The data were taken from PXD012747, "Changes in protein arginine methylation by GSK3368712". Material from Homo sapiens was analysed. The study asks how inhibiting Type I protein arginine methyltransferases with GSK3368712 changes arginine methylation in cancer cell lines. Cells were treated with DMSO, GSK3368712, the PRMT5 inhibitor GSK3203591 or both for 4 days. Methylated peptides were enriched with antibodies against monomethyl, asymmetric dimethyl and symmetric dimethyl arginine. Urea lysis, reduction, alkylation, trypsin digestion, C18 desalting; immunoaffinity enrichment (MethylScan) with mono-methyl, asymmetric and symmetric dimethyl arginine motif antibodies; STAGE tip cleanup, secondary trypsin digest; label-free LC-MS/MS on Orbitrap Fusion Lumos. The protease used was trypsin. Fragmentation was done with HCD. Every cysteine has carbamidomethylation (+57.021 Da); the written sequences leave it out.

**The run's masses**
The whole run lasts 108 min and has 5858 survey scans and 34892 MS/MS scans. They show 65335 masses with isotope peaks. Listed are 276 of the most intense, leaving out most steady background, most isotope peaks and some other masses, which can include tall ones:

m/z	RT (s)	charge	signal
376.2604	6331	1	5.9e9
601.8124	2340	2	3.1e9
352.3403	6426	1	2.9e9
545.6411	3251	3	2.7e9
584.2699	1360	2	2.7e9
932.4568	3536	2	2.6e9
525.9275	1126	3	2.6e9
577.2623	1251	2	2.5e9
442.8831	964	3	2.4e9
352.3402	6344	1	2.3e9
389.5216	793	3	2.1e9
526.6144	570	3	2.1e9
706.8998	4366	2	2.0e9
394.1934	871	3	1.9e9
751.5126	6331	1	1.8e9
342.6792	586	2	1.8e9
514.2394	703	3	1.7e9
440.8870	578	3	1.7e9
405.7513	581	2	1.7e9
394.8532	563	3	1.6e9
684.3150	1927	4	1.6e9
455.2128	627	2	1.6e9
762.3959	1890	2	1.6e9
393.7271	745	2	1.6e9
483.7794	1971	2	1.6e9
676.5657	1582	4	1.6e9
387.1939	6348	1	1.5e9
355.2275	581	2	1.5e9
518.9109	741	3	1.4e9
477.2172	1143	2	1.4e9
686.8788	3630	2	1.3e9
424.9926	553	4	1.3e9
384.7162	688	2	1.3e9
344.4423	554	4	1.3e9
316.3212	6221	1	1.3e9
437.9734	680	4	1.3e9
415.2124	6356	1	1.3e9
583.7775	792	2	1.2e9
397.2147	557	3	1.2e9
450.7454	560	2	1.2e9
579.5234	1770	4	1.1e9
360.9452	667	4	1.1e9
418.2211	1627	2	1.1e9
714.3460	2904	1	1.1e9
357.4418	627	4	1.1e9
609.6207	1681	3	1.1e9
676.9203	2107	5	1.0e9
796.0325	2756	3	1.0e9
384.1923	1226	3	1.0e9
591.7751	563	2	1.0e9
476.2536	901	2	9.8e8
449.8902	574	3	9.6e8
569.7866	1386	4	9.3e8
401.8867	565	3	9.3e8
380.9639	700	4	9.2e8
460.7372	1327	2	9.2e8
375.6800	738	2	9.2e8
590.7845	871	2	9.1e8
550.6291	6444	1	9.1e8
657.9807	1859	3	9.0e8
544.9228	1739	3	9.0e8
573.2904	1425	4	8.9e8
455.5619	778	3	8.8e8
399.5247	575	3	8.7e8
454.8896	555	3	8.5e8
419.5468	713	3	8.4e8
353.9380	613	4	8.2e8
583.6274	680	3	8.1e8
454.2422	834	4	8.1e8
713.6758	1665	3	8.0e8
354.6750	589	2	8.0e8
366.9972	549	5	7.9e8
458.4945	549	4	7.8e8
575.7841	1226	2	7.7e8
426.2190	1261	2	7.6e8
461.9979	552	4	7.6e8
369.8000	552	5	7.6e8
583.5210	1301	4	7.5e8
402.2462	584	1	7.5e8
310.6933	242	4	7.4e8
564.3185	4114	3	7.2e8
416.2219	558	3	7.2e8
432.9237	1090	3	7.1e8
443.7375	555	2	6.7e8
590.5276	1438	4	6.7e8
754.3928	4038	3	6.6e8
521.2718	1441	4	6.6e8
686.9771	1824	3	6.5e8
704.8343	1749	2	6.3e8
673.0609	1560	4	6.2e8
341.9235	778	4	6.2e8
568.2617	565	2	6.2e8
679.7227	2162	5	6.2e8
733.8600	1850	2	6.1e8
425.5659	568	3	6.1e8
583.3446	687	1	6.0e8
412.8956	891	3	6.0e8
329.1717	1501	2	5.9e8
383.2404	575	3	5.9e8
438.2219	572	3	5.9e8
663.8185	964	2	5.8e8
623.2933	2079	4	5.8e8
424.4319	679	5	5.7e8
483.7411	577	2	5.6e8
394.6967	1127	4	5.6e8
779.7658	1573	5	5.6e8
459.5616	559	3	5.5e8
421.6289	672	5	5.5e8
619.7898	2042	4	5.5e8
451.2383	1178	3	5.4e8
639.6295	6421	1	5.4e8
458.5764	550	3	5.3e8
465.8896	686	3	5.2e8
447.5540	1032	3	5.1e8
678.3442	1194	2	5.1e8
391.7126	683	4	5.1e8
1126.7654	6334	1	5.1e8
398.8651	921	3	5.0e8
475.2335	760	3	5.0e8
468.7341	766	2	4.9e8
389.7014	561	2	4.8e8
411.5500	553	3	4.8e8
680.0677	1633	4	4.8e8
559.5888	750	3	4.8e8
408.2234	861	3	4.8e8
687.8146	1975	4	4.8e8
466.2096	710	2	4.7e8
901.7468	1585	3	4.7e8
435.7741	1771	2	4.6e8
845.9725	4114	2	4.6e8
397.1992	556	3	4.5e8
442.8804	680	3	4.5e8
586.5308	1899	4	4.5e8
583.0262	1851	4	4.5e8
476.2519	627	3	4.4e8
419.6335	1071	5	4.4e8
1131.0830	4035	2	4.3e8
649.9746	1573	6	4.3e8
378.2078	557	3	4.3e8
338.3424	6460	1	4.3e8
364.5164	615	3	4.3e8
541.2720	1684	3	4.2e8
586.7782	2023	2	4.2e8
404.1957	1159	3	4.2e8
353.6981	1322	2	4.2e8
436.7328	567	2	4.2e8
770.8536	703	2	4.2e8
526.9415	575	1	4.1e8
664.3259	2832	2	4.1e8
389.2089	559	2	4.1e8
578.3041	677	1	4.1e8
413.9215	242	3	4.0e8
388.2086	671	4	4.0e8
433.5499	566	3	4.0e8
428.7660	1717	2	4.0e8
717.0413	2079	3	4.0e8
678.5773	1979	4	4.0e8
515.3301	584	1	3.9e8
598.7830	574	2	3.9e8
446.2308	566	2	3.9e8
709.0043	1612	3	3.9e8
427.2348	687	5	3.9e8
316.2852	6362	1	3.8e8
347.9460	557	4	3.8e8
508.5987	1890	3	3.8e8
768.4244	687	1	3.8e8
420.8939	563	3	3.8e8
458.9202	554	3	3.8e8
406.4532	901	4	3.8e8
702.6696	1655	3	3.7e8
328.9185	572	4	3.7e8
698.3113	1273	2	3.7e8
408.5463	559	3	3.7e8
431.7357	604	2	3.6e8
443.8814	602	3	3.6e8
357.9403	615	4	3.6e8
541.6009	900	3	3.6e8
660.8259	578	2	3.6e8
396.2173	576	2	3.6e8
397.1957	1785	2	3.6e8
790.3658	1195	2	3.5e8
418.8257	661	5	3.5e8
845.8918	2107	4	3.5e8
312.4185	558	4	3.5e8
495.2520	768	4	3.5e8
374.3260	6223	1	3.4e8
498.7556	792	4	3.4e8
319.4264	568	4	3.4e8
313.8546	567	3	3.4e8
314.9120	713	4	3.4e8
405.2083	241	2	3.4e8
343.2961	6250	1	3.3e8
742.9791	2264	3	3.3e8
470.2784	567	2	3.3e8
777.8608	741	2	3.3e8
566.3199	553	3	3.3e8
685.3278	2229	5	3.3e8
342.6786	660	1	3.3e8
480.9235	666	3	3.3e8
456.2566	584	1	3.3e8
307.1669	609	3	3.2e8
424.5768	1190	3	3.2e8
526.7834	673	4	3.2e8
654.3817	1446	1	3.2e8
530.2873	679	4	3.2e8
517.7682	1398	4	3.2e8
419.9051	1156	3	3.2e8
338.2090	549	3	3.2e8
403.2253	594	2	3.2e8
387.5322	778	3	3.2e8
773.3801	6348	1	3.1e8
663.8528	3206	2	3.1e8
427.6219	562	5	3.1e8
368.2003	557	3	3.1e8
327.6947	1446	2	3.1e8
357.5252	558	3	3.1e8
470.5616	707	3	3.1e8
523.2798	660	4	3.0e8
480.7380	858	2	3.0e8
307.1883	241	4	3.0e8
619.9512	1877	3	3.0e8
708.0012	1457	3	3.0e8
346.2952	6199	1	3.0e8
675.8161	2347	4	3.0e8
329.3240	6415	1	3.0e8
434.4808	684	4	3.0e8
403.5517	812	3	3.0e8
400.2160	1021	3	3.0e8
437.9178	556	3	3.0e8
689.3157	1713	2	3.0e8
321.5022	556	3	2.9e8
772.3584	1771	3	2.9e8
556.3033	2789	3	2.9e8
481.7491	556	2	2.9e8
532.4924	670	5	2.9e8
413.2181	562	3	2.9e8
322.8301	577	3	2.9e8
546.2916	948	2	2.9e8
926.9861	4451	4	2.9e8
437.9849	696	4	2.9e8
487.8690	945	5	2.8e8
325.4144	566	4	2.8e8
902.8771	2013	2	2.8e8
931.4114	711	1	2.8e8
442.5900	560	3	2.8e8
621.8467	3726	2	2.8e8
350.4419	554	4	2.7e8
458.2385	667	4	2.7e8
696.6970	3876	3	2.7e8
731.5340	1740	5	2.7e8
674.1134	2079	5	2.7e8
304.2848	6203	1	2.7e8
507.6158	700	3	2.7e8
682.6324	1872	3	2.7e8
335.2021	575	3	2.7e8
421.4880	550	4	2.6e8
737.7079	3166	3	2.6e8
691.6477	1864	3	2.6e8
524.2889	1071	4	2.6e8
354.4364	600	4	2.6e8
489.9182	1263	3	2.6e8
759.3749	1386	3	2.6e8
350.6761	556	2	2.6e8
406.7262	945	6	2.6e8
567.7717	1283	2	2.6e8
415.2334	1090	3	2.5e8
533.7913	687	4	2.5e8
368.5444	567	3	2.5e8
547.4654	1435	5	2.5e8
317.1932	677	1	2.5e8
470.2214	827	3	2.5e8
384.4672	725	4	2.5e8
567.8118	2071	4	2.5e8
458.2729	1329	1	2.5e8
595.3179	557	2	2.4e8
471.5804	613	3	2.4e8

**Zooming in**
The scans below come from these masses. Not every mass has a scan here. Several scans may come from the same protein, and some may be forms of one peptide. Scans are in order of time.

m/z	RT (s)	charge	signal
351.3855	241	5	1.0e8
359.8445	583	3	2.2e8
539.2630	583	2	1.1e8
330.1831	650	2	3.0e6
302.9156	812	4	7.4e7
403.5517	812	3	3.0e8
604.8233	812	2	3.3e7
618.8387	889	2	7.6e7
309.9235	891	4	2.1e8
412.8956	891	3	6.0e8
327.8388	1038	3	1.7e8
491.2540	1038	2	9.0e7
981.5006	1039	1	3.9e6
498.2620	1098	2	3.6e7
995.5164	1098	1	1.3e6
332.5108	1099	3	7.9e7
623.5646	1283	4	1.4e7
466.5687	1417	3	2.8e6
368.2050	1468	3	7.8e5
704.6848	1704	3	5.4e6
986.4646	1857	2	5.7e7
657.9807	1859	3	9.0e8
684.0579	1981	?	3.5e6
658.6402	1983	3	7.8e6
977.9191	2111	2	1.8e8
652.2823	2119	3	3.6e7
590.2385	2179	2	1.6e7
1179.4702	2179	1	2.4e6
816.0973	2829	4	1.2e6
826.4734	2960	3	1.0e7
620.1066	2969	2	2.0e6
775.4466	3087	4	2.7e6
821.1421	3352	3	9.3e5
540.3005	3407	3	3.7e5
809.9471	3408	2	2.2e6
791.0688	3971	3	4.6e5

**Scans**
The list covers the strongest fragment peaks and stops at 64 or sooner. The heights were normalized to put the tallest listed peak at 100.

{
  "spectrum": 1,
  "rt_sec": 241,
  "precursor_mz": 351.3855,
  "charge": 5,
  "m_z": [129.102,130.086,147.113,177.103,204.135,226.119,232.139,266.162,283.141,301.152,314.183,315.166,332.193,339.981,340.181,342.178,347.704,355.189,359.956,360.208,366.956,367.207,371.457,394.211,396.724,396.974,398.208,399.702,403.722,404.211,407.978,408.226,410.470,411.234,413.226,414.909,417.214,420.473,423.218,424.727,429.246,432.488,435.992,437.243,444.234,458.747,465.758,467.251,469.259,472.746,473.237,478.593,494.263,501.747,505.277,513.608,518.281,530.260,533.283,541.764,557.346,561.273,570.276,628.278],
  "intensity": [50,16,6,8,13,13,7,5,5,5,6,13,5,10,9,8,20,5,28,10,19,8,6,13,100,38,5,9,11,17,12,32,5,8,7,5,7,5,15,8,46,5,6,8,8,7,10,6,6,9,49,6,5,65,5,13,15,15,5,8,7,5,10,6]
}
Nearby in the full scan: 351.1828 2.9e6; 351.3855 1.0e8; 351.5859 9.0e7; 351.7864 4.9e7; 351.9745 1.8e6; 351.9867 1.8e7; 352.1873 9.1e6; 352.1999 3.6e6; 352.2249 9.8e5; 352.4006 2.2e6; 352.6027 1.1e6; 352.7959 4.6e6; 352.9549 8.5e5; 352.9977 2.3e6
Candidates:
- GGFRGGR[+28.0313]GGGGDHKPQGK (confidence 0.20)
- GGFR[+28.0313]GGRGGGGDHKPQGK (confidence 0.20)
The fragments leave the site open.
Annotation, taking the likeliest candidate: [(147.113, "y1"), (204.135, "y2"), (332.193, "y3"), (429.246, "y4"), (557.346, "y5"), (347.704, "y6^2"), (232.139, "y6^3"), (339.981, "y17^5"), (444.234, "b10^2"), (472.746, "b11^2"), (530.260, "b12^2"), (129.102, "y1-18"), (130.086, "y1-17"), (314.183, "y3-18"), (315.166, "y3-17"), (411.234, "y4-18"), (424.727, "y8-18^2"), (340.181, "y17^5 iso1")]

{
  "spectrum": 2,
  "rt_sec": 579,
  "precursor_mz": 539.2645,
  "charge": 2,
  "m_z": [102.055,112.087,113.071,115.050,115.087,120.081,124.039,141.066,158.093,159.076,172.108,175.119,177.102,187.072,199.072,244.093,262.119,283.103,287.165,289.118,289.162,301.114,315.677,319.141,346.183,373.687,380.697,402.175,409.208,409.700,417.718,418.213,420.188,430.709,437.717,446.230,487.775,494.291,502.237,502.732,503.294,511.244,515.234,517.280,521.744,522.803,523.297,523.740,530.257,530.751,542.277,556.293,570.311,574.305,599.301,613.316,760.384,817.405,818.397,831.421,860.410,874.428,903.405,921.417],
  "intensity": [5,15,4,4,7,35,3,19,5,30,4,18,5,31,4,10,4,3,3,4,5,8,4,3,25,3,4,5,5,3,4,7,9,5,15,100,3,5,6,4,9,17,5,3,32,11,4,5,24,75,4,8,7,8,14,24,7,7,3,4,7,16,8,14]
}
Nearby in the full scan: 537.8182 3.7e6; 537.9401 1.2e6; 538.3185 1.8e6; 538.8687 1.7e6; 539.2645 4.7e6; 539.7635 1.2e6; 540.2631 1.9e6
Candidates:
- GEGGFGGR[+14.0157]GGGR (confidence 0.99)
Annotation: [(175.119, "y1"), (289.162, "y3"), (346.183, "y4"), (287.165, "y6^2"), (315.677, "y7^2"), (417.718, "y9^2"), (446.230, "y10^2"), (187.072, "b2"), (244.093, "b3"), (301.114, "b4"), (903.405, "b11"), (158.093, "y1-17"), (556.293, "y6-17"), (613.316, "y7-17"), (760.384, "y8-17"), (380.697, "y8-17^2"), (817.405, "y9-17"), (409.208, "y9-17^2"), (874.428, "y10-17"), (437.717, "y10-17^2"), (502.237, "y11-17^2"), (283.103, "b4-18"), (159.076, "a2"), (530.257, "precursor-18^2"), (530.751, "precursor-17^2"), (115.050, "int(GG)"), (262.119, "int(GGF)"), (319.141, "int(GGFG)"), (102.055, "Imm-E"), (112.087, "Imm-R-17"), (120.081, "Imm-F")]

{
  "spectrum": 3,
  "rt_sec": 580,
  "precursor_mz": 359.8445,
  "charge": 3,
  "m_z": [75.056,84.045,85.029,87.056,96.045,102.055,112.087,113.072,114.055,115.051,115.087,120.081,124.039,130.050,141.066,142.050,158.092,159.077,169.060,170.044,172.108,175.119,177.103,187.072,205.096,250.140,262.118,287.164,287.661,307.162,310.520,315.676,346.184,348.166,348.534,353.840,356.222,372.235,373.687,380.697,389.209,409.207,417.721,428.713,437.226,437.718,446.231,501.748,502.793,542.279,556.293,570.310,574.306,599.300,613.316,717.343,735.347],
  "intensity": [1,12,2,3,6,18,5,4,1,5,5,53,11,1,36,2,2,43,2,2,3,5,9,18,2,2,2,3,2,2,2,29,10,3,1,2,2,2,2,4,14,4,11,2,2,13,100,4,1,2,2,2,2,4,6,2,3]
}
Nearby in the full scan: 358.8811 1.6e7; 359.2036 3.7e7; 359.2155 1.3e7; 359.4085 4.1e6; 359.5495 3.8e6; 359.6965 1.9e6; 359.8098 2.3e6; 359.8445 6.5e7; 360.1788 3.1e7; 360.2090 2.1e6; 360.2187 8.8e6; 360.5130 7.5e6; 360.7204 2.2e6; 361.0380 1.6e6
Same neutral mass as scan 2, at another charge and at about the same time. Shared peaks include that scan's b2, y1, y4, y6^2, y7^2, y9^2 and y10^2.
Candidates:
- GEGGFGGR[+14.0157]GGGR (confidence 0.99)
Annotation: [(175.119, "y1"), (346.184, "y4"), (287.164, "y6^2"), (315.676, "y7^2"), (389.209, "y8^2"), (417.721, "y9^2"), (446.231, "y10^2"), (187.072, "b2"), (158.092, "y1-17"), (250.140, "y5-17^2"), (556.293, "y6-17"), (613.316, "y7-17"), (307.162, "y7-17^2"), (380.697, "y8-17^2"), (409.207, "y9-17^2"), (437.718, "y10-17^2"), (501.748, "y11-18^2"), (169.060, "b2-18"), (159.077, "a2"), (353.840, "precursor-18^3"), (87.056, "int(GG-28)"), (115.051, "int(GG)"), (177.103, "int(GF-28)"), (205.096, "int(GF)"), (262.118, "int(GGF)"), (84.045, "Imm-E-18"), (102.055, "Imm-E"), (112.087, "Imm-R-17"), (120.081, "Imm-F")]

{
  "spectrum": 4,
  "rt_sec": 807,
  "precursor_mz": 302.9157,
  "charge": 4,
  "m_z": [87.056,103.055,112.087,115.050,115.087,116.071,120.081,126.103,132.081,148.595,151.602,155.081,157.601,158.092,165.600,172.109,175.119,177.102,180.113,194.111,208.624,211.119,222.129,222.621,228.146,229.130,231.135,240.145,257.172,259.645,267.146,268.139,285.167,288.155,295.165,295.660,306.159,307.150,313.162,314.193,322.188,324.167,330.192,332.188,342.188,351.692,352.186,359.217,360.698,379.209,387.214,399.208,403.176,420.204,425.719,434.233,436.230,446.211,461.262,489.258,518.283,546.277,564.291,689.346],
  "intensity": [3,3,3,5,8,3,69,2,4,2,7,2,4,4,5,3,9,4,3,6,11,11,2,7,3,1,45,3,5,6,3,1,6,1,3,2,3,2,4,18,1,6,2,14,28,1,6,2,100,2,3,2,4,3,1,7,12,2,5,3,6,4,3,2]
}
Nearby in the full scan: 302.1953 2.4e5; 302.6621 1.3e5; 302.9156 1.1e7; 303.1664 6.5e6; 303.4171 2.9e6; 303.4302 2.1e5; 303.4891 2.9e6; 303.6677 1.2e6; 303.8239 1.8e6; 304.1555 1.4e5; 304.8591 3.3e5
Candidates:
- GR[+14.0157]GGFGGR[+14.0157]GGFR (confidence 0.90)
Annotation: [(175.119, "y1"), (322.188, "y2"), (379.209, "y3"), (436.230, "y4"), (332.188, "y6^2"), (360.698, "y7^2"), (434.233, "y8^2"), (228.146, "b2"), (285.167, "b3"), (342.188, "b4"), (489.258, "b5"), (546.277, "b6"), (387.214, "b8^2"), (158.092, "y1-17"), (295.165, "y5-17^2"), (352.186, "y7-17^2"), (425.719, "y8-17^2"), (211.119, "b2-17"), (268.139, "b3-17"), (257.172, "a3"), (314.193, "a4"), (461.262, "a5"), (518.283, "a6"), (87.056, "int(GG-28)"), (115.050, "int(GG)"), (112.087, "Imm-R-17"), (120.081, "Imm-F")]

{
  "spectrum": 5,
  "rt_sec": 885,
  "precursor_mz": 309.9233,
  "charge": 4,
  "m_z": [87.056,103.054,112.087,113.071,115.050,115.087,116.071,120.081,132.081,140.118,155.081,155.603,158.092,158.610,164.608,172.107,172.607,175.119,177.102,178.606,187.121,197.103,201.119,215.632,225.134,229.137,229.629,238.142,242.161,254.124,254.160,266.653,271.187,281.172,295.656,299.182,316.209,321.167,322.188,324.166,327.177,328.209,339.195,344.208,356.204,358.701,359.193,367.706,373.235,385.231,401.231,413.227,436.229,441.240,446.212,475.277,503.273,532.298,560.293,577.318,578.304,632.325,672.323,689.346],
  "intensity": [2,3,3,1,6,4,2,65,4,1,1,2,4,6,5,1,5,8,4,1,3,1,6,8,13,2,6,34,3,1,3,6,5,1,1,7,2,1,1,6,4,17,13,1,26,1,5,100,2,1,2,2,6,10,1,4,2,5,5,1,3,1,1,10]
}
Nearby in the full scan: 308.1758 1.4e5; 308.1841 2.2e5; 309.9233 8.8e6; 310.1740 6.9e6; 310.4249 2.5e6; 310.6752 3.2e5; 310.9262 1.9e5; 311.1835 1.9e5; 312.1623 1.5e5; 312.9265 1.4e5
Relative to scan 4, this peptide measures about 28.03 Da heavier. Recurring here: that scan's y1, y2 and y4. Moved by the same mass, divided by the ion's charge: that scan's b8^2 to 401.231.
Candidates:
- GR[+28.0313]GGFGGR[+28.0313]GGFR (confidence 0.90)
Annotation: [(175.119, "y1"), (322.188, "y2"), (436.229, "y4"), (339.195, "y6^2"), (367.706, "y7^2"), (441.240, "y8^2"), (242.161, "b2"), (299.182, "b3"), (356.204, "b4"), (178.606, "b4^2"), (503.273, "b5"), (560.293, "b6"), (401.231, "b8^2"), (158.092, "y1-17"), (359.193, "y7-17^2"), (225.134, "b2-17"), (113.071, "b2-17^2"), (281.172, "b3-18"), (271.187, "a3"), (328.209, "a4"), (475.277, "a5"), (532.298, "a6"), (87.056, "int(GG-28)"), (115.050, "int(GG)"), (112.087, "Imm-R-17"), (120.081, "Imm-F")]

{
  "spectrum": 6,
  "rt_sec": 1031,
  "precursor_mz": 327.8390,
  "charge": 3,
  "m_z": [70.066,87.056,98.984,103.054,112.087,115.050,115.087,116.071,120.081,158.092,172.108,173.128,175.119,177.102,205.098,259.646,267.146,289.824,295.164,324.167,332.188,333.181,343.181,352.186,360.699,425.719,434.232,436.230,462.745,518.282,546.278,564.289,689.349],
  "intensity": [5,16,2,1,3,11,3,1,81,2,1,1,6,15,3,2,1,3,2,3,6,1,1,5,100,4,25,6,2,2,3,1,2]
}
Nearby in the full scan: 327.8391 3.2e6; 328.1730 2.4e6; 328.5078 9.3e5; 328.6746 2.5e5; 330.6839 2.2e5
Relative to scan 4, the neutral mass is about 227.14 Da lighter. Recurring here: scan 4's y1, y4, y6^2, y7^2 and y8^2. Moved by the same mass: that scan's b4 to 115.050 (b2 here).
Candidates:
- GGFGGR[+14.0157]GGFR (confidence 0.99)
Annotation: [(175.119, "y1"), (436.230, "y4"), (332.188, "y6^2"), (360.699, "y7^2"), (434.232, "y8^2"), (289.824, "y8^3"), (462.745, "y9^2"), (115.050, "b2"), (546.278, "b6"), (158.092, "y1-17"), (295.164, "y5-17^2"), (352.186, "y7-17^2"), (425.719, "y8-17^2"), (87.056, "a2"), (518.282, "a6"), (177.102, "int(GF-28)"), (205.098, "int(GF)"), (112.087, "Imm-R-17"), (120.081, "Imm-F")]

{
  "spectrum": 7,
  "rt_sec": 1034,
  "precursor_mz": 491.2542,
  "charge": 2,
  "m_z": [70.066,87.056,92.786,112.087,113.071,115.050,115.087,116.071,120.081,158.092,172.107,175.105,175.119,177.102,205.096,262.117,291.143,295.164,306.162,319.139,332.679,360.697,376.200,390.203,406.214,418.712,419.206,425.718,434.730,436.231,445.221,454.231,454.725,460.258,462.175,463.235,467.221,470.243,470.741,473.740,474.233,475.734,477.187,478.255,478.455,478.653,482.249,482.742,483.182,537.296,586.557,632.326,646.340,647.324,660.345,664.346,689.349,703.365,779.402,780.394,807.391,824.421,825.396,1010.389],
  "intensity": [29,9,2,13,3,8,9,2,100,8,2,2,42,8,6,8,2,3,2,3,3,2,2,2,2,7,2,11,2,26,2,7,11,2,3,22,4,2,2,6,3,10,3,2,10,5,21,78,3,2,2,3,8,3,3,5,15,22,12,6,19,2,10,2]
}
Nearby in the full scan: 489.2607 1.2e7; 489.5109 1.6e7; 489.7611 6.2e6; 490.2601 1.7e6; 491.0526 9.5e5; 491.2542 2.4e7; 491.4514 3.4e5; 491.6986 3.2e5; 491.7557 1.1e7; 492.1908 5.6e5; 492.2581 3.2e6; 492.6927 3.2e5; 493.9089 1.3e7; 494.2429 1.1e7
The same neutral mass as scan 6, in a different charge state and at about the same time. Shared peaks include that scan's b2, y1, y4 and y7^2.
Candidates:
- GGFGGR[+14.0157]GGFR (confidence 0.95)
Annotation: [(175.119, "y1"), (436.231, "y4"), (360.697, "y7^2"), (115.050, "b2"), (262.117, "b3"), (319.139, "b4"), (807.391, "b9"), (158.092, "y1-17"), (419.206, "y4-17"), (295.164, "y5-17^2"), (646.340, "y6-17"), (703.365, "y7-17"), (425.718, "y8-17^2"), (454.231, "y9-17^2"), (87.056, "a2"), (291.143, "a4"), (482.249, "precursor-18^2"), (482.742, "precursor-17^2"), (177.102, "int(GF-28)"), (205.096, "int(GF)"), (112.087, "Imm-R-17"), (120.081, "Imm-F")]

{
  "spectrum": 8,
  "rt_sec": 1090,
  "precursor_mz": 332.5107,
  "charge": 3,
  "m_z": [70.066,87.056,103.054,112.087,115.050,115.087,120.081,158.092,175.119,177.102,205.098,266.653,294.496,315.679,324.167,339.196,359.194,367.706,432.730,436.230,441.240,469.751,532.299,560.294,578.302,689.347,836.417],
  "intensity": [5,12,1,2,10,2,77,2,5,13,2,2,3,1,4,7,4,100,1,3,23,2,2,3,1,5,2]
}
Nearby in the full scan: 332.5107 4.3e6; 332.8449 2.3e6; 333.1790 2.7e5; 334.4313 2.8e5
Relative to scan 5, this peptide measures about 241.15 Da lighter. The peaks in common include scan 5's y1, y4, y6^2, y7^2 and y8^2. Moved by the same mass: scan 5's b4 to 115.050 (b2 here).
Candidates:
- GGFGGR[+28.0313]GGFR (confidence 0.90)
Annotation: [(175.119, "y1"), (436.230, "y4"), (339.196, "y6^2"), (367.706, "y7^2"), (441.240, "y8^2"), (294.496, "y8^3"), (469.751, "y9^2"), (115.050, "b2"), (560.294, "b6"), (158.092, "y1-17"), (359.194, "y7-17^2"), (432.730, "y8-17^2"), (87.056, "a2"), (532.299, "a6"), (177.102, "int(GF-28)"), (205.098, "int(GF)"), (112.087, "Imm-R-17"), (120.081, "Imm-F")]

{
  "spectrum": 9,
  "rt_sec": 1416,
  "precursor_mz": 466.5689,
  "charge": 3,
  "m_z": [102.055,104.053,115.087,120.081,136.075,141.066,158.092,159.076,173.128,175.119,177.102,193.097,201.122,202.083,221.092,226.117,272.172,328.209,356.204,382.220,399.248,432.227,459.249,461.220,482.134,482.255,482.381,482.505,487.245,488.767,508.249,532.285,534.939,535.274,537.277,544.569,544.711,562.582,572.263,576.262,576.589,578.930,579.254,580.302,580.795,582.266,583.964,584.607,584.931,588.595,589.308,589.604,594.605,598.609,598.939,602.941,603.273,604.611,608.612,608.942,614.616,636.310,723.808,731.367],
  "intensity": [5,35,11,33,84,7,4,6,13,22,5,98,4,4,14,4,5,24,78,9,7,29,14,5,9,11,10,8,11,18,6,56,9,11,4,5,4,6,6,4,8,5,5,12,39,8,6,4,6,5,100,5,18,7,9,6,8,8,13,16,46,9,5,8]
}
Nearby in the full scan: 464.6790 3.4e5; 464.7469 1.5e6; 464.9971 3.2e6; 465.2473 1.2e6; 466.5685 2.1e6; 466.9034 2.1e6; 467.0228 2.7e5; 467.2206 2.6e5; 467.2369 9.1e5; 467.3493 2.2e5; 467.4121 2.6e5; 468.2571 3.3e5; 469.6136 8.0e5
Candidates:
- GYNSIGR[+14.0157]GAGFER (confidence 0.99)
Annotation: [(175.119, "y1"), (226.117, "y3^2"), (508.249, "y4"), (636.310, "y6"), (432.227, "y8^2"), (488.767, "y9^2"), (532.285, "y10^2"), (589.308, "y11^2"), (221.092, "b2"), (158.092, "y1-17"), (580.302, "y11-18^2"), (580.795, "y11-17^2"), (193.097, "a2"), (173.128, "int(SI-28)"), (201.122, "int(SI)"), (202.083, "int(NS)"), (356.204, "int(GR[+14.0157]GA)"), (102.055, "Imm-E"), (120.081, "Imm-F"), (136.075, "Imm-Y")]

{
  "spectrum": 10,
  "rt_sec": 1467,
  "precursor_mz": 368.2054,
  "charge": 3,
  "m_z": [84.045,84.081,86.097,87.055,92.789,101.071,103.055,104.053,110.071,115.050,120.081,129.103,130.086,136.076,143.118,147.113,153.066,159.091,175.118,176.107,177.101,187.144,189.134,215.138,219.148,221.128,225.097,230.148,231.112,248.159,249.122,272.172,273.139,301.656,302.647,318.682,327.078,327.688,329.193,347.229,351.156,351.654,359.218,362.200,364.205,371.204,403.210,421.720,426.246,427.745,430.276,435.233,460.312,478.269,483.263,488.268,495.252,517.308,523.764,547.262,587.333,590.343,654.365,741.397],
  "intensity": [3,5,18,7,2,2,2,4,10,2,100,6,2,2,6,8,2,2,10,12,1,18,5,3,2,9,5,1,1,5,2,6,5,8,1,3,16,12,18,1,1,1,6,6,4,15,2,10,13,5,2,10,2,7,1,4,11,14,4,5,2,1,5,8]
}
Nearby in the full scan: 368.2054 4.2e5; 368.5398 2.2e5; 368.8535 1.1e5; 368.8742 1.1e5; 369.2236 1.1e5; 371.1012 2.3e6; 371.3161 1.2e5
Candidates:
- FTLSHSQLR[+14.0157] (confidence 0.99)
Annotation: [(189.134, "y1"), (430.276, "y3"), (517.308, "y4"), (654.365, "y5"), (327.688, "y5^2"), (741.397, "y6"), (371.204, "y6^2"), (427.745, "y7^2"), (478.269, "y8^2"), (249.122, "b2"), (318.682, "y5-18^2"), (231.112, "b2-18"), (221.128, "a2"), (362.200, "precursor-18^3"), (187.144, "int(TL-28)"), (215.138, "int(TL)"), (225.097, "int(SH)"), (84.045, "Imm-Q-17"), (86.097, "Imm-L/I"), (101.071, "Imm-Q"), (110.071, "Imm-H"), (120.081, "Imm-F")]

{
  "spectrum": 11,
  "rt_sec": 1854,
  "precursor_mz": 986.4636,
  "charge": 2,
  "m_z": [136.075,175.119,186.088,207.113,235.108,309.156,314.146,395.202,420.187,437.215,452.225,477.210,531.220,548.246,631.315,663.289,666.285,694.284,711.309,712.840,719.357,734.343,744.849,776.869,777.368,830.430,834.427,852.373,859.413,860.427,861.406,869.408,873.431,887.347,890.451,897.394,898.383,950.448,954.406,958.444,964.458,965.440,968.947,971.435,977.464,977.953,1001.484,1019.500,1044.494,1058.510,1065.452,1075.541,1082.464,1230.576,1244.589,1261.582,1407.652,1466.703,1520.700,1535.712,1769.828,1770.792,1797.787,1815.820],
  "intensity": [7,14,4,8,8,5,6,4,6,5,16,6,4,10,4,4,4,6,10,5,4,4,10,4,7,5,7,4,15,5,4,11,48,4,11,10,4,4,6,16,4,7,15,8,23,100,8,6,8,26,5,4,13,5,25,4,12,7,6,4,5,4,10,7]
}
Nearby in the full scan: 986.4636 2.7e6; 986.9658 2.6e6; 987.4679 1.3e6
Candidates:
- AYGQQYWGQPGNR[+14.0157]GGYR (confidence 0.99)
Annotation: [(175.119, "y1"), (395.202, "y3"), (452.225, "y4"), (890.451, "y8"), (1075.541, "y10"), (631.315, "y11^2"), (712.840, "y12^2"), (776.869, "y13^2"), (869.408, "y15^2"), (235.108, "b2"), (420.187, "b4"), (548.246, "b5"), (711.309, "b6"), (897.394, "b7"), (954.406, "b8"), (1082.464, "b9"), (1520.700, "b13"), (1797.787, "b16"), (719.357, "y6-17"), (873.431, "y8-17"), (437.215, "y8-17^2"), (1001.484, "y9-17"), (1058.510, "y10-17"), (1244.589, "y11-17"), (1407.652, "y12-17"), (1535.712, "y13-17"), (531.220, "b5-17"), (694.284, "b6-17"), (1065.452, "b9-17"), (207.113, "a2"), (977.464, "precursor-18^2"), (977.953, "precursor-17^2"), (186.088, "int(GQ)"), (314.146, "int(GQQ)"), (477.210, "int(YGQQ)"), (136.075, "Imm-Y"), (777.368, "y13^2 iso1")]

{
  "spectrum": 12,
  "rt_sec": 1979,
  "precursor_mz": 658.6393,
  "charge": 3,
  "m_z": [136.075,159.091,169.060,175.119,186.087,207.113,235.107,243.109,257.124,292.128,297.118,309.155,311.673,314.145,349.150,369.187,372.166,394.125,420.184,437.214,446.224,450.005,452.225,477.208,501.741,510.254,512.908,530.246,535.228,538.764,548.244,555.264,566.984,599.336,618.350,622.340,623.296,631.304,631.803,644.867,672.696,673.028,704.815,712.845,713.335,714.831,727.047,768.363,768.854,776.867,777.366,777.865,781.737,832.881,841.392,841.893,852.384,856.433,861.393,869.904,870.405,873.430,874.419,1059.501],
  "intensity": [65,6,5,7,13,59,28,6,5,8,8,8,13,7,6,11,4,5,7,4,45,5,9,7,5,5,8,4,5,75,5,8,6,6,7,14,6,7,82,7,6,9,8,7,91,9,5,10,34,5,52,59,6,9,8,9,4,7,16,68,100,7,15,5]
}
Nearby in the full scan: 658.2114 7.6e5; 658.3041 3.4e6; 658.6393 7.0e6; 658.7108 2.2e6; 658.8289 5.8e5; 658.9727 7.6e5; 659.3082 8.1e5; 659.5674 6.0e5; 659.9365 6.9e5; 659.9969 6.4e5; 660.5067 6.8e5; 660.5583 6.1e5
Candidates:
- AYGQQYWGQP[+15.9949]GNRGGYR (confidence 0.30)
- AYGQQYW[+15.9949]GQPGNRGGYR (confidence 0.05)
The fragments leave the site open.
Annotation, taking the likeliest candidate: [(175.119, "y1"), (452.225, "y4"), (777.865, "y13^2"), (841.893, "y14^2"), (870.405, "y15^2"), (235.107, "b2"), (292.128, "b3"), (420.184, "b4"), (548.244, "b5"), (207.113, "a2"), (314.145, "int(GQQ)"), (349.150, "int(YGQ)"), (372.166, "int(WGQ)"), (477.208, "int(YGQQ)"), (535.228, "int(QYWG)"), (555.264, "int(P[+15.9949]GNRGG)"), (136.075, "Imm-Y"), (159.091, "Imm-W")]

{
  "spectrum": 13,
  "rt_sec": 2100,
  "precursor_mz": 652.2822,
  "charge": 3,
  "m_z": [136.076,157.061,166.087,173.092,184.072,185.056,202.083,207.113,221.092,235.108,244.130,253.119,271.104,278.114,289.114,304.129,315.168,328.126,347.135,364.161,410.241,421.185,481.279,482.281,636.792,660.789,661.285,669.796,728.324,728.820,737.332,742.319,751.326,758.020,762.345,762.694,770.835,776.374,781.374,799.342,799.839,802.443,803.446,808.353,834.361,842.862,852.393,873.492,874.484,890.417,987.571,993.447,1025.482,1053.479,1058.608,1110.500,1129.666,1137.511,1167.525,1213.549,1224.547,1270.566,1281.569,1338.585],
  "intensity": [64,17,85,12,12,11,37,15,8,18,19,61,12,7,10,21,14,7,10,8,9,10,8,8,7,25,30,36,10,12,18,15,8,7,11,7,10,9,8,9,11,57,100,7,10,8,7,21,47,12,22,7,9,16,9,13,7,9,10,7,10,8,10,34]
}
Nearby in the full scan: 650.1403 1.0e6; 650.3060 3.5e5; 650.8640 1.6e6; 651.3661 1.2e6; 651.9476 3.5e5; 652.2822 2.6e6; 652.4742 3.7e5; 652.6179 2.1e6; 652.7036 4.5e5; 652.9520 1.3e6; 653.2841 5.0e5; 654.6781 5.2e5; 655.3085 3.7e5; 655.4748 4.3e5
Candidates:
- SNSGPYR[+14.0157]GGYGGGGGYGGSSF (confidence 0.99)
Annotation: [(166.087, "y1"), (253.119, "y2"), (202.083, "b2"), (289.114, "b3"), (776.374, "b7"), (890.417, "b9"), (1053.479, "b10"), (1110.500, "b11"), (1167.525, "b12"), (1224.547, "b13"), (1281.569, "b14"), (1338.585, "b15"), (669.796, "b15^2"), (751.326, "b16^2"), (808.353, "b18^2"), (235.108, "y2-18"), (184.072, "b2-18"), (185.056, "b2-17"), (271.104, "b3-18"), (328.126, "b4-18"), (660.789, "b15-18^2"), (661.285, "b15-17^2"), (742.319, "b16-18^2"), (770.835, "b17-18^2"), (799.342, "b18-18^2"), (799.839, "b18-17^2"), (842.862, "b19-18^2"), (1025.482, "a10"), (221.092, "int(GY)"), (278.114, "int(GGY)"), (136.076, "Imm-Y")]

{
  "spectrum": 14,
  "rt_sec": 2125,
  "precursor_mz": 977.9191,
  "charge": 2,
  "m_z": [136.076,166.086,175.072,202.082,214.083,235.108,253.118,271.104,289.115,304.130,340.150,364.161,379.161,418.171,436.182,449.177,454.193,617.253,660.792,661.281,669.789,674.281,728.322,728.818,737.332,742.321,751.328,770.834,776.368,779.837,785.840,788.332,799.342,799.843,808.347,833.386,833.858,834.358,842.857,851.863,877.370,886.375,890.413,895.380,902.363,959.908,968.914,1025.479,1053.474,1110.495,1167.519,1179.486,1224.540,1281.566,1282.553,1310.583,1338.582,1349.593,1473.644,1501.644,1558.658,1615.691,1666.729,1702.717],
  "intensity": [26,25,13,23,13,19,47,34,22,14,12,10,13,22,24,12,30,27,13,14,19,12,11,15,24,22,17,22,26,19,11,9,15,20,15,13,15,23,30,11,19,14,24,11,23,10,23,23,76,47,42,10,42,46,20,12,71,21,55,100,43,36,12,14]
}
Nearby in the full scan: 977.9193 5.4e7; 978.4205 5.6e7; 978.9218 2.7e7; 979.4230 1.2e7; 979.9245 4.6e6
Same neutral mass as scan 13, at another charge and at about the same time. The peaks in common include scan 13's b13, b14, b15, b15^2, b16^2, b18^2, y1 and y2.
Candidates:
- SNSGPYR[+14.0157]GGYGGGGGYGGSSF (confidence 0.99)
Annotation: [(166.086, "y1"), (253.118, "y2"), (340.150, "y3"), (454.193, "y5"), (617.253, "y6"), (674.281, "y7"), (902.363, "y11"), (1349.593, "y15"), (1666.729, "y18"), (833.858, "y18^2"), (202.082, "b2"), (289.115, "b3"), (776.368, "b7"), (833.386, "b8"), (890.413, "b9"), (1053.474, "b10"), (1110.495, "b11"), (1167.519, "b12"), (1224.540, "b13"), (1281.566, "b14"), (1338.582, "b15"), (669.789, "b15^2"), (1501.644, "b16"), (751.328, "b16^2"), (1558.658, "b17"), (779.837, "b17^2"), (1615.691, "b18"), (808.347, "b18^2"), (1702.717, "b19"), (851.863, "b19^2"), (895.380, "b20^2"), (235.108, "y2-18"), (379.161, "y4-18"), (436.182, "y5-18"), (271.104, "b3-18"), (660.792, "b15-18^2"), (661.281, "b15-17^2"), (742.321, "b16-18^2"), (770.834, "b17-18^2"), (799.342, "b18-18^2"), (799.843, "b18-17^2"), (842.857, "b19-18^2"), (886.375, "b20-18^2"), (1025.479, "a10"), (1310.583, "a15"), (1473.644, "a16"), (968.914, "precursor-18^2"), (175.072, "int(SS)"), (136.076, "Imm-Y"), (834.358, "y18^2 iso1")]

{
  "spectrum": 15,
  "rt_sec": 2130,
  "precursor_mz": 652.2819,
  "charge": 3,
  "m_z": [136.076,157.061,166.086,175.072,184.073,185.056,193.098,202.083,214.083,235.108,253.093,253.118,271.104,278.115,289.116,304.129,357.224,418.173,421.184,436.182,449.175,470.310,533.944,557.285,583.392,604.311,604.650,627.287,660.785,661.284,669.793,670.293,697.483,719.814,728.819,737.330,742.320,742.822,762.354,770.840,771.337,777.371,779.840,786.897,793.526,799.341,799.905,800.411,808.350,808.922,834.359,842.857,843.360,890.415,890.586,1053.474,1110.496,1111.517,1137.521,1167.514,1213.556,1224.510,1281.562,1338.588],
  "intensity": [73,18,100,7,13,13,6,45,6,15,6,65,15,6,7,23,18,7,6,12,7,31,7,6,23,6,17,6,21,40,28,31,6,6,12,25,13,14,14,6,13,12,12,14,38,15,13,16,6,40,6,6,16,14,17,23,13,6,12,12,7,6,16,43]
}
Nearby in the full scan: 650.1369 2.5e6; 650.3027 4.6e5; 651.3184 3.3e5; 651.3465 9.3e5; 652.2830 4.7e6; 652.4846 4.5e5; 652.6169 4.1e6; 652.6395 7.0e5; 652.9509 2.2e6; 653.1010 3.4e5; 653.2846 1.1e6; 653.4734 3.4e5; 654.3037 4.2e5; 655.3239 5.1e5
The same neutral mass as scan 14, at another charge and at about the same time. Shared peaks include that scan's b12, b14, b15, b15^2, b17^2, b18^2, y1 and y2.
Candidates:
- SNSGPYR[+14.0157]GGYGGGGGYGGSSF (confidence 0.99)
Annotation: [(166.086, "y1"), (253.118, "y2"), (202.083, "b2"), (289.116, "b3"), (890.415, "b9"), (1053.474, "b10"), (1110.496, "b11"), (1167.514, "b12"), (1281.562, "b14"), (1338.588, "b15"), (669.793, "b15^2"), (779.840, "b17^2"), (808.350, "b18^2"), (235.108, "y2-18"), (436.182, "y5-18"), (184.073, "b2-18"), (185.056, "b2-17"), (271.104, "b3-18"), (660.785, "b15-18^2"), (661.284, "b15-17^2"), (742.320, "b16-18^2"), (742.822, "b16-17^2"), (770.840, "b17-18^2"), (799.341, "b18-18^2"), (842.857, "b19-18^2"), (843.360, "b19-17^2"), (157.061, "int(SS-18)"), (175.072, "int(SS)"), (278.115, "int(GGY)"), (136.076, "Imm-Y"), (670.293, "b15^2 iso1")]

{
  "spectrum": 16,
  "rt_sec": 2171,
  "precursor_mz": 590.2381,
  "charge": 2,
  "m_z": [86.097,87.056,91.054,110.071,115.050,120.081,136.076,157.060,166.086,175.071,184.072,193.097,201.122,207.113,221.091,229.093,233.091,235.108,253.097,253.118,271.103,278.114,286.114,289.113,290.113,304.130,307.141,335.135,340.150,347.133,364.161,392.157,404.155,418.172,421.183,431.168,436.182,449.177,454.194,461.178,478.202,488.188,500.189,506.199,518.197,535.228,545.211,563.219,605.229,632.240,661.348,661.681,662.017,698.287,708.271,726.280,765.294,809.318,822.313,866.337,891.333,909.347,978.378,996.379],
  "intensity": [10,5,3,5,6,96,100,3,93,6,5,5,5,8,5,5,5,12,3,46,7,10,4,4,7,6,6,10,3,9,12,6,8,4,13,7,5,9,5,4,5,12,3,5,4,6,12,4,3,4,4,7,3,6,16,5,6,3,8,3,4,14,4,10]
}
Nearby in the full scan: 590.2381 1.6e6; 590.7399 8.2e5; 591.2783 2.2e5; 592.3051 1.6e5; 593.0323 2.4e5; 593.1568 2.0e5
Against scan 14, the neutral mass is about 775.36 Da lighter. Recurring here: that scan's y1, y2, y3 and y5. Moved by the same mass: scan 14's b9 to 115.050 (b2 here), b10 to 278.114 (b3 here), b11 to 335.135 (b4 here), b12 to 392.157 (b5 here), b13 to 449.177 (b6 here).
Candidates:
- GGYGGGGGYGGSSF (confidence 0.99)
Annotation: [(166.086, "y1"), (253.118, "y2"), (340.150, "y3"), (454.194, "y5"), (115.050, "b2"), (278.114, "b3"), (335.135, "b4"), (392.157, "b5"), (449.177, "b6"), (506.199, "b7"), (563.219, "b8"), (726.280, "b9"), (235.108, "y2-18"), (436.182, "y5-18"), (431.168, "b6-18"), (488.188, "b7-18"), (545.211, "b8-18"), (708.271, "b9-18"), (765.294, "b10-18"), (822.313, "b11-18"), (909.347, "b12-18"), (996.379, "b13-18"), (87.056, "a2"), (307.141, "a4"), (364.161, "a5"), (421.183, "a6"), (478.202, "a7"), (535.228, "a8"), (698.287, "a9"), (157.060, "int(SS-18)"), (175.071, "int(SS)"), (193.097, "int(GY-28)"), (221.091, "int(GY)"), (229.093, "int(GGGG)"), (289.113, "int(GGSS)"), (120.081, "Imm-F"), (136.076, "Imm-Y")]

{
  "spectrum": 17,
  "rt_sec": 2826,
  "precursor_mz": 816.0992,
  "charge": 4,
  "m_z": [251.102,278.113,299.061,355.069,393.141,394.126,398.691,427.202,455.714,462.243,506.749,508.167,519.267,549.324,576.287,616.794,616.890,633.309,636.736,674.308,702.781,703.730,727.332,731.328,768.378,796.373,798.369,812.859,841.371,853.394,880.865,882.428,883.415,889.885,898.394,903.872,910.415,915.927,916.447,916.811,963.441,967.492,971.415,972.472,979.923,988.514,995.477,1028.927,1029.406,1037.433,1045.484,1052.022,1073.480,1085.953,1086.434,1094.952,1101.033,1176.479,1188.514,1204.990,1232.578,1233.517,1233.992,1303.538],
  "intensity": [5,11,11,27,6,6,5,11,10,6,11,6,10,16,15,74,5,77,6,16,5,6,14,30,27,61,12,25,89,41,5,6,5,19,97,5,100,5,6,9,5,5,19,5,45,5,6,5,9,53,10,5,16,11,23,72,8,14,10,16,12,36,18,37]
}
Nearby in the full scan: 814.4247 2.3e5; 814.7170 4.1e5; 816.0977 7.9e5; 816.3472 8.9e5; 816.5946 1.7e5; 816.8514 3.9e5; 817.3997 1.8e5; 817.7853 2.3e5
Candidates:
- R[+14.0157]GAYGGGYGGYDDYNGYNDGYGFGSDR[+14.0157]FGR (confidence 0.80)
- R[+14.0157]GAYGGGYGGYDDYNGYNDGYGFGSDRFGR[+14.0157] (confidence 0.10)
The fragments leave the site open.
Annotation, taking the likeliest candidate: [(549.324, "y4"), (506.749, "y9^2"), (1232.578, "y11"), (616.794, "y11^2"), (674.308, "y12^2"), (731.328, "y13^2"), (812.859, "y14^2"), (841.371, "y15^2"), (898.394, "y16^2"), (979.923, "y17^2"), (1037.433, "y18^2"), (1094.952, "y19^2"), (1176.479, "y20^2"), (1204.990, "y21^2"), (1233.517, "y22^2"), (462.243, "b4"), (519.267, "b5"), (576.287, "b6"), (633.309, "b7"), (796.373, "b8"), (398.691, "b8^2"), (853.394, "b9"), (427.202, "b9^2"), (910.415, "b10"), (455.714, "b10^2"), (1073.480, "b11"), (1188.514, "b12"), (1303.538, "b13"), (995.477, "y9-17"), (889.885, "y16-17^2"), (971.415, "y17-17^2"), (1028.927, "y18-17^2"), (1085.953, "y19-18^2"), (1086.434, "y19-17^2"), (768.378, "a8"), (1045.484, "a11"), (278.113, "int(YN)"), (393.141, "int(DYN)"), (394.126, "int(YDD)"), (508.167, "int(DDYN)")]

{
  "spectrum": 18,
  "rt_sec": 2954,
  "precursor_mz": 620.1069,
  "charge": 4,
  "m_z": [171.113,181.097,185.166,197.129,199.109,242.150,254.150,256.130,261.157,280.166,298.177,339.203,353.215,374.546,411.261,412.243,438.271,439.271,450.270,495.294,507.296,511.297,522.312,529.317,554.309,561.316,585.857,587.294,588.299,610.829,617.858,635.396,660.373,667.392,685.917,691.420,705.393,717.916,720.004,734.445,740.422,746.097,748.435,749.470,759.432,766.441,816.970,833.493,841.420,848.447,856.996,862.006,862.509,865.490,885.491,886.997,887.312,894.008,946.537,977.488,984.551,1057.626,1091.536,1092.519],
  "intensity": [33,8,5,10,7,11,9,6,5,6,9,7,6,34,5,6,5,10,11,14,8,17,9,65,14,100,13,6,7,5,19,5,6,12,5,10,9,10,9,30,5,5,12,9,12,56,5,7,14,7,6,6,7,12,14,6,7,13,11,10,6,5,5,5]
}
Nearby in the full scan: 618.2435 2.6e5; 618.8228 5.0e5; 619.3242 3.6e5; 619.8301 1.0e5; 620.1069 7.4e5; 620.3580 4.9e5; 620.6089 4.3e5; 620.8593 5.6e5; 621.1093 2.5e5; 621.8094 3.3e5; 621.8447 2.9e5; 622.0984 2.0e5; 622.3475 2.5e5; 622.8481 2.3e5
Candidates:
- VAAPVGPVGPTPTVLPM[+15.9949]GAPVPR[+28.0313]PR (confidence 0.75)
- VAAPVGPVGPTPTVLPM[+15.9949]GAPVPRPR[+28.0313] (confidence 0.05)
The fragments leave the site open.
Annotation, taking the likeliest candidate: [(439.271, "y8^2"), (561.316, "y10^2"), (374.546, "y10^3"), (617.858, "y11^2"), (412.243, "y11^3"), (667.392, "y12^2"), (717.916, "y13^2"), (766.441, "y14^2"), (511.297, "y14^3"), (816.970, "y15^2"), (865.490, "y16^2"), (894.008, "y17^2"), (746.097, "y22^3"), (171.113, "b2"), (242.150, "b3"), (339.203, "b4"), (438.271, "b5"), (495.294, "b6"), (691.420, "b8"), (748.435, "b9"), (946.537, "b11"), (635.396, "y5-17"), (1057.626, "y10-64"), (529.317, "y10-64^2"), (585.857, "y11-64^2"), (685.917, "y13-64^2"), (734.445, "y14-64^2"), (833.493, "y16-64^2"), (862.006, "y17-64^2"), (885.491, "y17-17^2"), (181.097, "int(PT-18)"), (197.129, "int(PV)"), (199.109, "int(PT)"), (254.150, "int(PVG)"), (256.130, "int(GPT)"), (280.166, "int(PTV-18)"), (298.177, "int(PTV)"), (411.261, "int(PTVL)"), (450.270, "int(PVGPV)"), (507.296, "int(PVGPVG)"), (862.509, "y17-64^2 iso1")]

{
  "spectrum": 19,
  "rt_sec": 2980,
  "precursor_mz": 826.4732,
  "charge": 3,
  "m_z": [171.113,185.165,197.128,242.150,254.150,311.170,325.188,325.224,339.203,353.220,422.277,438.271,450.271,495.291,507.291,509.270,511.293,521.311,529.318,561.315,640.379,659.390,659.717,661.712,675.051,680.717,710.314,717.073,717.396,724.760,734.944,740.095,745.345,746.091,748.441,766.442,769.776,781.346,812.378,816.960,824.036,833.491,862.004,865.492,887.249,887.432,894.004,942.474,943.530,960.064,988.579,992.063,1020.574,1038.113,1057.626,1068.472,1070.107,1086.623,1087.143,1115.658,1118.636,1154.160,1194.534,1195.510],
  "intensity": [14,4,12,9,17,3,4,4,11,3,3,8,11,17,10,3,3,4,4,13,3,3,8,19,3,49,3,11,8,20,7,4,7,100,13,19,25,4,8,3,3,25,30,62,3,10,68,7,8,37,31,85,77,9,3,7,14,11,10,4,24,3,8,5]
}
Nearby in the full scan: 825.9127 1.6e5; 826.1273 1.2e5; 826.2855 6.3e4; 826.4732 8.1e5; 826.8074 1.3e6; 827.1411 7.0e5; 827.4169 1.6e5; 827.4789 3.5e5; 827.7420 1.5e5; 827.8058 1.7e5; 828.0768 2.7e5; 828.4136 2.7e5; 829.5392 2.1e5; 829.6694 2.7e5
Candidates:
- VAAPVGPVGPTPTVLPM[+15.9949]GAPVPR[+28.0313]PR (confidence 0.30)
Annotation: [(561.315, "y10^2"), (766.442, "y14^2"), (816.960, "y15^2"), (865.492, "y16^2"), (894.004, "y17^2"), (943.530, "y18^2"), (992.063, "y19^2"), (1020.574, "y20^2"), (1070.107, "y21^2"), (1118.636, "y22^2"), (746.091, "y22^3"), (1154.160, "y23^2"), (769.776, "y23^3"), (171.113, "b2"), (242.150, "b3"), (339.203, "b4"), (438.271, "b5"), (495.291, "b6"), (748.441, "b9"), (1057.626, "y10-64"), (529.318, "y10-64^2"), (833.491, "y16-64^2"), (862.004, "y17-64^2"), (960.064, "y19-64^2"), (988.579, "y20-64^2"), (1038.113, "y21-64^2"), (197.128, "int(PV)"), (254.150, "int(PVG)"), (311.170, "int(GPVG)"), (325.188, "int(APVG)"), (353.220, "int(VGPV)"), (450.271, "int(PVGPV)"), (507.291, "int(PVGPVG)")]

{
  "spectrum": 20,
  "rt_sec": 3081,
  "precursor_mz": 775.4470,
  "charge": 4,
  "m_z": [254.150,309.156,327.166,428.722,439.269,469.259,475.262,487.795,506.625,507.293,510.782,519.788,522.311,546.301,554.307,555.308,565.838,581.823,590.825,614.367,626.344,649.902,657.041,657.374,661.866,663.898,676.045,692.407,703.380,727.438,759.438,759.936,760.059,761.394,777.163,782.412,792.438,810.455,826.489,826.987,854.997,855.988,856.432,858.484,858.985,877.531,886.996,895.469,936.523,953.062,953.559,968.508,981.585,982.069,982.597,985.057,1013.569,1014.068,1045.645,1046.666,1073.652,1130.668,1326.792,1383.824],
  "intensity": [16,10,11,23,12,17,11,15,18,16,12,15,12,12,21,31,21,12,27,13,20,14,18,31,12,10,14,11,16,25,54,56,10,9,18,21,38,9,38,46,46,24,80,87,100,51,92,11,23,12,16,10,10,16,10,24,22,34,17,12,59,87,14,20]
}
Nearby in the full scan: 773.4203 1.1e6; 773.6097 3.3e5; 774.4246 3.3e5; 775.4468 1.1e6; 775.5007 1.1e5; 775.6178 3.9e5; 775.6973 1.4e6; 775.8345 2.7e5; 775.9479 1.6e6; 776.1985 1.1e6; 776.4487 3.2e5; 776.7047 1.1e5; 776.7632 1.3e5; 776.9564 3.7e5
Candidates:
- TPLGPR[+14.0157]VAAPVGPVGPTPTVLPM[+15.9949]GAPVPR[+14.0157]PR (confidence 0.30)
Annotation: [(554.307, "y10^2"), (759.438, "y14^2"), (506.625, "y14^3"), (858.484, "y16^2"), (886.996, "y17^2"), (936.523, "y18^2"), (985.057, "y19^2"), (657.041, "y19^3"), (1013.569, "y20^2"), (676.045, "y20^3"), (877.531, "b9"), (439.269, "b9^2"), (487.795, "b10^2"), (1073.652, "b11"), (1130.668, "b12"), (565.838, "b12^2"), (614.367, "b13^2"), (1326.792, "b14"), (663.898, "b14^2"), (1383.824, "b15"), (692.407, "b15^2"), (522.311, "y4-17"), (727.438, "y14-64^2"), (826.489, "y16-64^2"), (854.997, "y17-64^2"), (953.062, "y19-64^2"), (254.150, "int(PVG)"), (507.293, "int(PVGPVG)"), (657.374, "y19^3 iso1"), (759.936, "y14^2 iso1"), (826.987, "y16-64^2 iso1"), (858.985, "y16^2 iso1"), (953.559, "y19-64^2 iso1"), (1014.068, "y20^2 iso1")]

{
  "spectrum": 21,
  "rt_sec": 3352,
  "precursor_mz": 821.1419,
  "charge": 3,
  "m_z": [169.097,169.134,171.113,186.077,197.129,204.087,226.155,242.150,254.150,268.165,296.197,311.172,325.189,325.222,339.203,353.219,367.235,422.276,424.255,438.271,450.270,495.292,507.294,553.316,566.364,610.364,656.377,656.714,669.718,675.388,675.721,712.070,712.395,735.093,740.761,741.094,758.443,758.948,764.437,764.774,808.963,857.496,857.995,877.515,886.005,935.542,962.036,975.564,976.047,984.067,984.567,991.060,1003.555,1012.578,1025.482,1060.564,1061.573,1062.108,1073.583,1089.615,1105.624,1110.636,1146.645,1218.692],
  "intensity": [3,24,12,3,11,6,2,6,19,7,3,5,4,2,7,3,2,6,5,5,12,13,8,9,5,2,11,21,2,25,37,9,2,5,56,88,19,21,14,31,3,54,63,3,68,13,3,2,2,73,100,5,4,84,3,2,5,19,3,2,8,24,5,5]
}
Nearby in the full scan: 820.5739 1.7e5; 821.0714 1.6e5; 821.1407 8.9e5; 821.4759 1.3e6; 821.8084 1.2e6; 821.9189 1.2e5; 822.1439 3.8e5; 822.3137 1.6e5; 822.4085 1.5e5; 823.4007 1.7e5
Candidates:
- VAAPVGPVGPTPTVLPMGAPVPR[+28.0313]PR (confidence 0.70)
- VAAPVGPVGPTPTVLPMGAPVPRPR[+28.0313] (confidence 0.05)
The fragments leave the site open.
Annotation, taking the likeliest candidate: [(1105.624, "y10"), (553.316, "y10^2"), (758.443, "y14^2"), (808.963, "y15^2"), (857.496, "y16^2"), (886.005, "y17^2"), (935.542, "y18^2"), (984.067, "y19^2"), (1012.578, "y20^2"), (1062.108, "y21^2"), (1110.636, "y22^2"), (740.761, "y22^3"), (764.437, "y23^3"), (171.113, "b2"), (242.150, "b3"), (339.203, "b4"), (438.271, "b5"), (495.292, "b6"), (975.564, "y19-17^2"), (254.150, "int(PVG)"), (268.165, "int(APV)"), (311.172, "int(GPVG)"), (325.189, "int(APVG)"), (353.219, "int(VGPV)"), (450.270, "int(PVGPV)"), (507.294, "int(PVGPVG)"), (741.094, "y22^3 iso1"), (758.948, "y14^2 iso1"), (764.774, "y23^3 iso1"), (857.995, "y16^2 iso1"), (984.567, "y19^2 iso1")]

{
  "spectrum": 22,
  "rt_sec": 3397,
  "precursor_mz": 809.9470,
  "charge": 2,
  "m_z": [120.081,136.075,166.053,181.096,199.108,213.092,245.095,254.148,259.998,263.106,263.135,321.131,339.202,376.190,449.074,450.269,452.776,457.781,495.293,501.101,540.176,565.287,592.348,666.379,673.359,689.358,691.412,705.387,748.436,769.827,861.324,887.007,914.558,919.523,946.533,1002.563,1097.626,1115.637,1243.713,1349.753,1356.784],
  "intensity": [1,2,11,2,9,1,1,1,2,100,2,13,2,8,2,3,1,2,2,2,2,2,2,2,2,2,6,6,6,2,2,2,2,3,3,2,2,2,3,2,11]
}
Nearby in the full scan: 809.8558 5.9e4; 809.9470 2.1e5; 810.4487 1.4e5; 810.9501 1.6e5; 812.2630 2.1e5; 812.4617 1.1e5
Candidates:
- VAAPVGPVGPTPTVLPM[+15.9949] (confidence 0.98)
Annotation: [(166.053, "y1"), (263.106, "y2"), (376.190, "y3"), (673.359, "y6"), (339.202, "b4"), (495.293, "b6"), (592.348, "b7"), (691.412, "b8"), (748.436, "b9"), (946.533, "b11"), (1243.713, "b14"), (1356.784, "b15"), (199.108, "y2-64"), (245.095, "y2-18"), (254.148, "int(PVG)"), (450.269, "int(PVGPV)")]

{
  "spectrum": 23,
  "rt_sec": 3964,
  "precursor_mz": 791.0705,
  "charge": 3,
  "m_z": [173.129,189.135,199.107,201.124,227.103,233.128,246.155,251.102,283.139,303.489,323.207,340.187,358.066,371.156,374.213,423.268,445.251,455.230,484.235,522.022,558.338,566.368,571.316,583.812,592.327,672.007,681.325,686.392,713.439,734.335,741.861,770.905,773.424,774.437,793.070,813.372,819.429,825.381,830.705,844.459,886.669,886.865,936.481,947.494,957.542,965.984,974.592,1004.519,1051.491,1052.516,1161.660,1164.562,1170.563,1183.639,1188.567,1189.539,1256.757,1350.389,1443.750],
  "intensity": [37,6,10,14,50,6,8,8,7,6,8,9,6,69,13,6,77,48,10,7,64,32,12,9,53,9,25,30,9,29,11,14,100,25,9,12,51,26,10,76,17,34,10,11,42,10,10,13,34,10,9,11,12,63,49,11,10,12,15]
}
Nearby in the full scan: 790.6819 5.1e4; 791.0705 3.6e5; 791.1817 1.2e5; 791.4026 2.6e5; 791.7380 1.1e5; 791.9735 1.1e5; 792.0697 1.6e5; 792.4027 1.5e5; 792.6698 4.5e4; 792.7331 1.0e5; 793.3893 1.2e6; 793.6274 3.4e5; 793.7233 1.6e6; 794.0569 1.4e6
Candidates:
- YSIPTGDPPPYPEIASQLAQGR[+14.0157] (confidence 0.99)
Annotation: [(189.135, "y1"), (246.155, "y2"), (374.213, "y3"), (445.251, "y4"), (558.338, "y5"), (686.392, "y6"), (773.424, "y7"), (844.459, "y8"), (957.542, "y9"), (1183.639, "y11"), (592.327, "y11^2"), (1443.750, "y13"), (770.905, "y14^2"), (819.429, "y15^2"), (1004.519, "y19^2"), (251.102, "b2"), (734.335, "b7"), (1188.567, "b11"), (583.812, "y11-17^2"), (813.372, "b8-18"), (173.129, "int(SI-28)"), (199.107, "int(PT)"), (201.124, "int(SI)"), (227.103, "int(PE)"), (340.187, "int(PEI)"), (371.156, "int(PTGD)"), (455.230, "int(PPPY)"), (681.325, "int(PPPYPE)")]

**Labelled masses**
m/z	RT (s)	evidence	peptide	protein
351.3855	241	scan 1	GGFRGGR[+28.0313]GGGGDHKPQGK (only a guess)	NCL, if the peptide is right
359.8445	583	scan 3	GEGGFGGR[+14.0157]GGGR	NCL
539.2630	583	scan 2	GEGGFGGR[+14.0157]GGGR	NCL
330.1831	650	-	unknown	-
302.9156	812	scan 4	GR[+14.0157]GGFGGR[+14.0157]GGFR	NCL
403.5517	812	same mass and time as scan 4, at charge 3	GR[+14.0157]GGFGGR[+14.0157]GGFR	NCL
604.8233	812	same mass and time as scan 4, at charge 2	GR[+14.0157]GGFGGR[+14.0157]GGFR	NCL
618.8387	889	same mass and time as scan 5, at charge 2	GR[+28.0313]GGFGGR[+28.0313]GGFR	NCL
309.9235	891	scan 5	GR[+28.0313]GGFGGR[+28.0313]GGFR	NCL
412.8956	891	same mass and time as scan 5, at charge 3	GR[+28.0313]GGFGGR[+28.0313]GGFR	NCL
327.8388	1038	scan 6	GGFGGR[+14.0157]GGFR	NCL
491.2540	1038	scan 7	GGFGGR[+14.0157]GGFR	NCL
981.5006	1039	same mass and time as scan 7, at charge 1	GGFGGR[+14.0157]GGFR	NCL
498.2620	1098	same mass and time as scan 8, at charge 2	GGFGGR[+28.0313]GGFR	NCL
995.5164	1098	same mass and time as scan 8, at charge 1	GGFGGR[+28.0313]GGFR	NCL
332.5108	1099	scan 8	GGFGGR[+28.0313]GGFR	NCL
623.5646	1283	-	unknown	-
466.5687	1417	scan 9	GYNSIGR[+14.0157]GAGFER	HNRNPH1 (or a close relative)
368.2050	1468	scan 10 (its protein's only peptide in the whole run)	FTLSHSQLR[+14.0157]	EP400 (rests on one peptide)
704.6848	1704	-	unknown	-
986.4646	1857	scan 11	AYGQQYWGQPGNR[+14.0157]GGYR	HNRNPUL2
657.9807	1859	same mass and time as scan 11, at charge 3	AYGQQYWGQPGNR[+14.0157]GGYR	HNRNPUL2
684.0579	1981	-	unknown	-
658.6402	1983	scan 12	AYGQQYWGQP[+15.9949]GNRGGYR (only a guess)	HNRNPUL2, if the peptide is right
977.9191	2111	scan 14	SNSGPYR[+14.0157]GGYGGGGGYGGSSF	HNRNPA0
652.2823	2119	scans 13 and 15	SNSGPYR[+14.0157]GGYGGGGGYGGSSF	HNRNPA0
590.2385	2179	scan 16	GGYGGGGGYGGSSF	HNRNPA0
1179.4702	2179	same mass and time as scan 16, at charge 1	GGYGGGGGYGGSSF	HNRNPA0
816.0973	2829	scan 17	R[+14.0157]GAYGGGYGGYDDYNGYNDGYGFGSDR[+14.0157]FGR (site uncertain)	HNRNPH1
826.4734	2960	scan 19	VAAPVGPVGPTPTVLPM[+15.9949]GAPVPR[+28.0313]PR (only a guess)	SF3B2, if the peptide is right
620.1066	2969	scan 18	VAAPVGPVGPTPTVLPM[+15.9949]GAPVPR[+28.0313]PR (uncertain)	SF3B2, if the peptide is right
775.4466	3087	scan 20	TPLGPR[+14.0157]VAAPVGPVGPTPTVLPM[+15.9949]GAPVPR[+14.0157]PR (only a guess)	SF3B2, if the peptide is right
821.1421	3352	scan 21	VAAPVGPVGPTPTVLPMGAPVPR[+28.0313]PR (uncertain)	SF3B2, if the peptide is right
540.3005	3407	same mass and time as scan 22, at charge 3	VAAPVGPVGPTPTVLPM[+15.9949]	SF3B2
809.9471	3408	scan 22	VAAPVGPVGPTPTVLPM[+15.9949]	SF3B2
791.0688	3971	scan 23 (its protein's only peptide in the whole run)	YSIPTGDPPPYPEIASQLAQGR[+14.0157]	TULP4 (rests on one peptide)

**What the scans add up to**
- Scans 2, 3, 4, 5, 6, 7 and 8: 3 peptides of Nucleolin (NCL, P19338). These scans cover residues 649-660 and 680-691 of its 710 residues. Scan 1 may belong here too.
- Scans 9 and 17: 2 peptides of Heterogeneous nuclear ribonucleoprotein H (HNRNPH1, P31943). These scans cover residues 218-230 and 233-262 of its 449 residues. 1 of the peptides could also come from a close relative.
- Scans 13, 14, 15 and 16: 2 peptides of Heterogeneous nuclear ribonucleoprotein A0 (HNRNPA0, Q13151). These scans cover residues 285-305 of its 305 residues.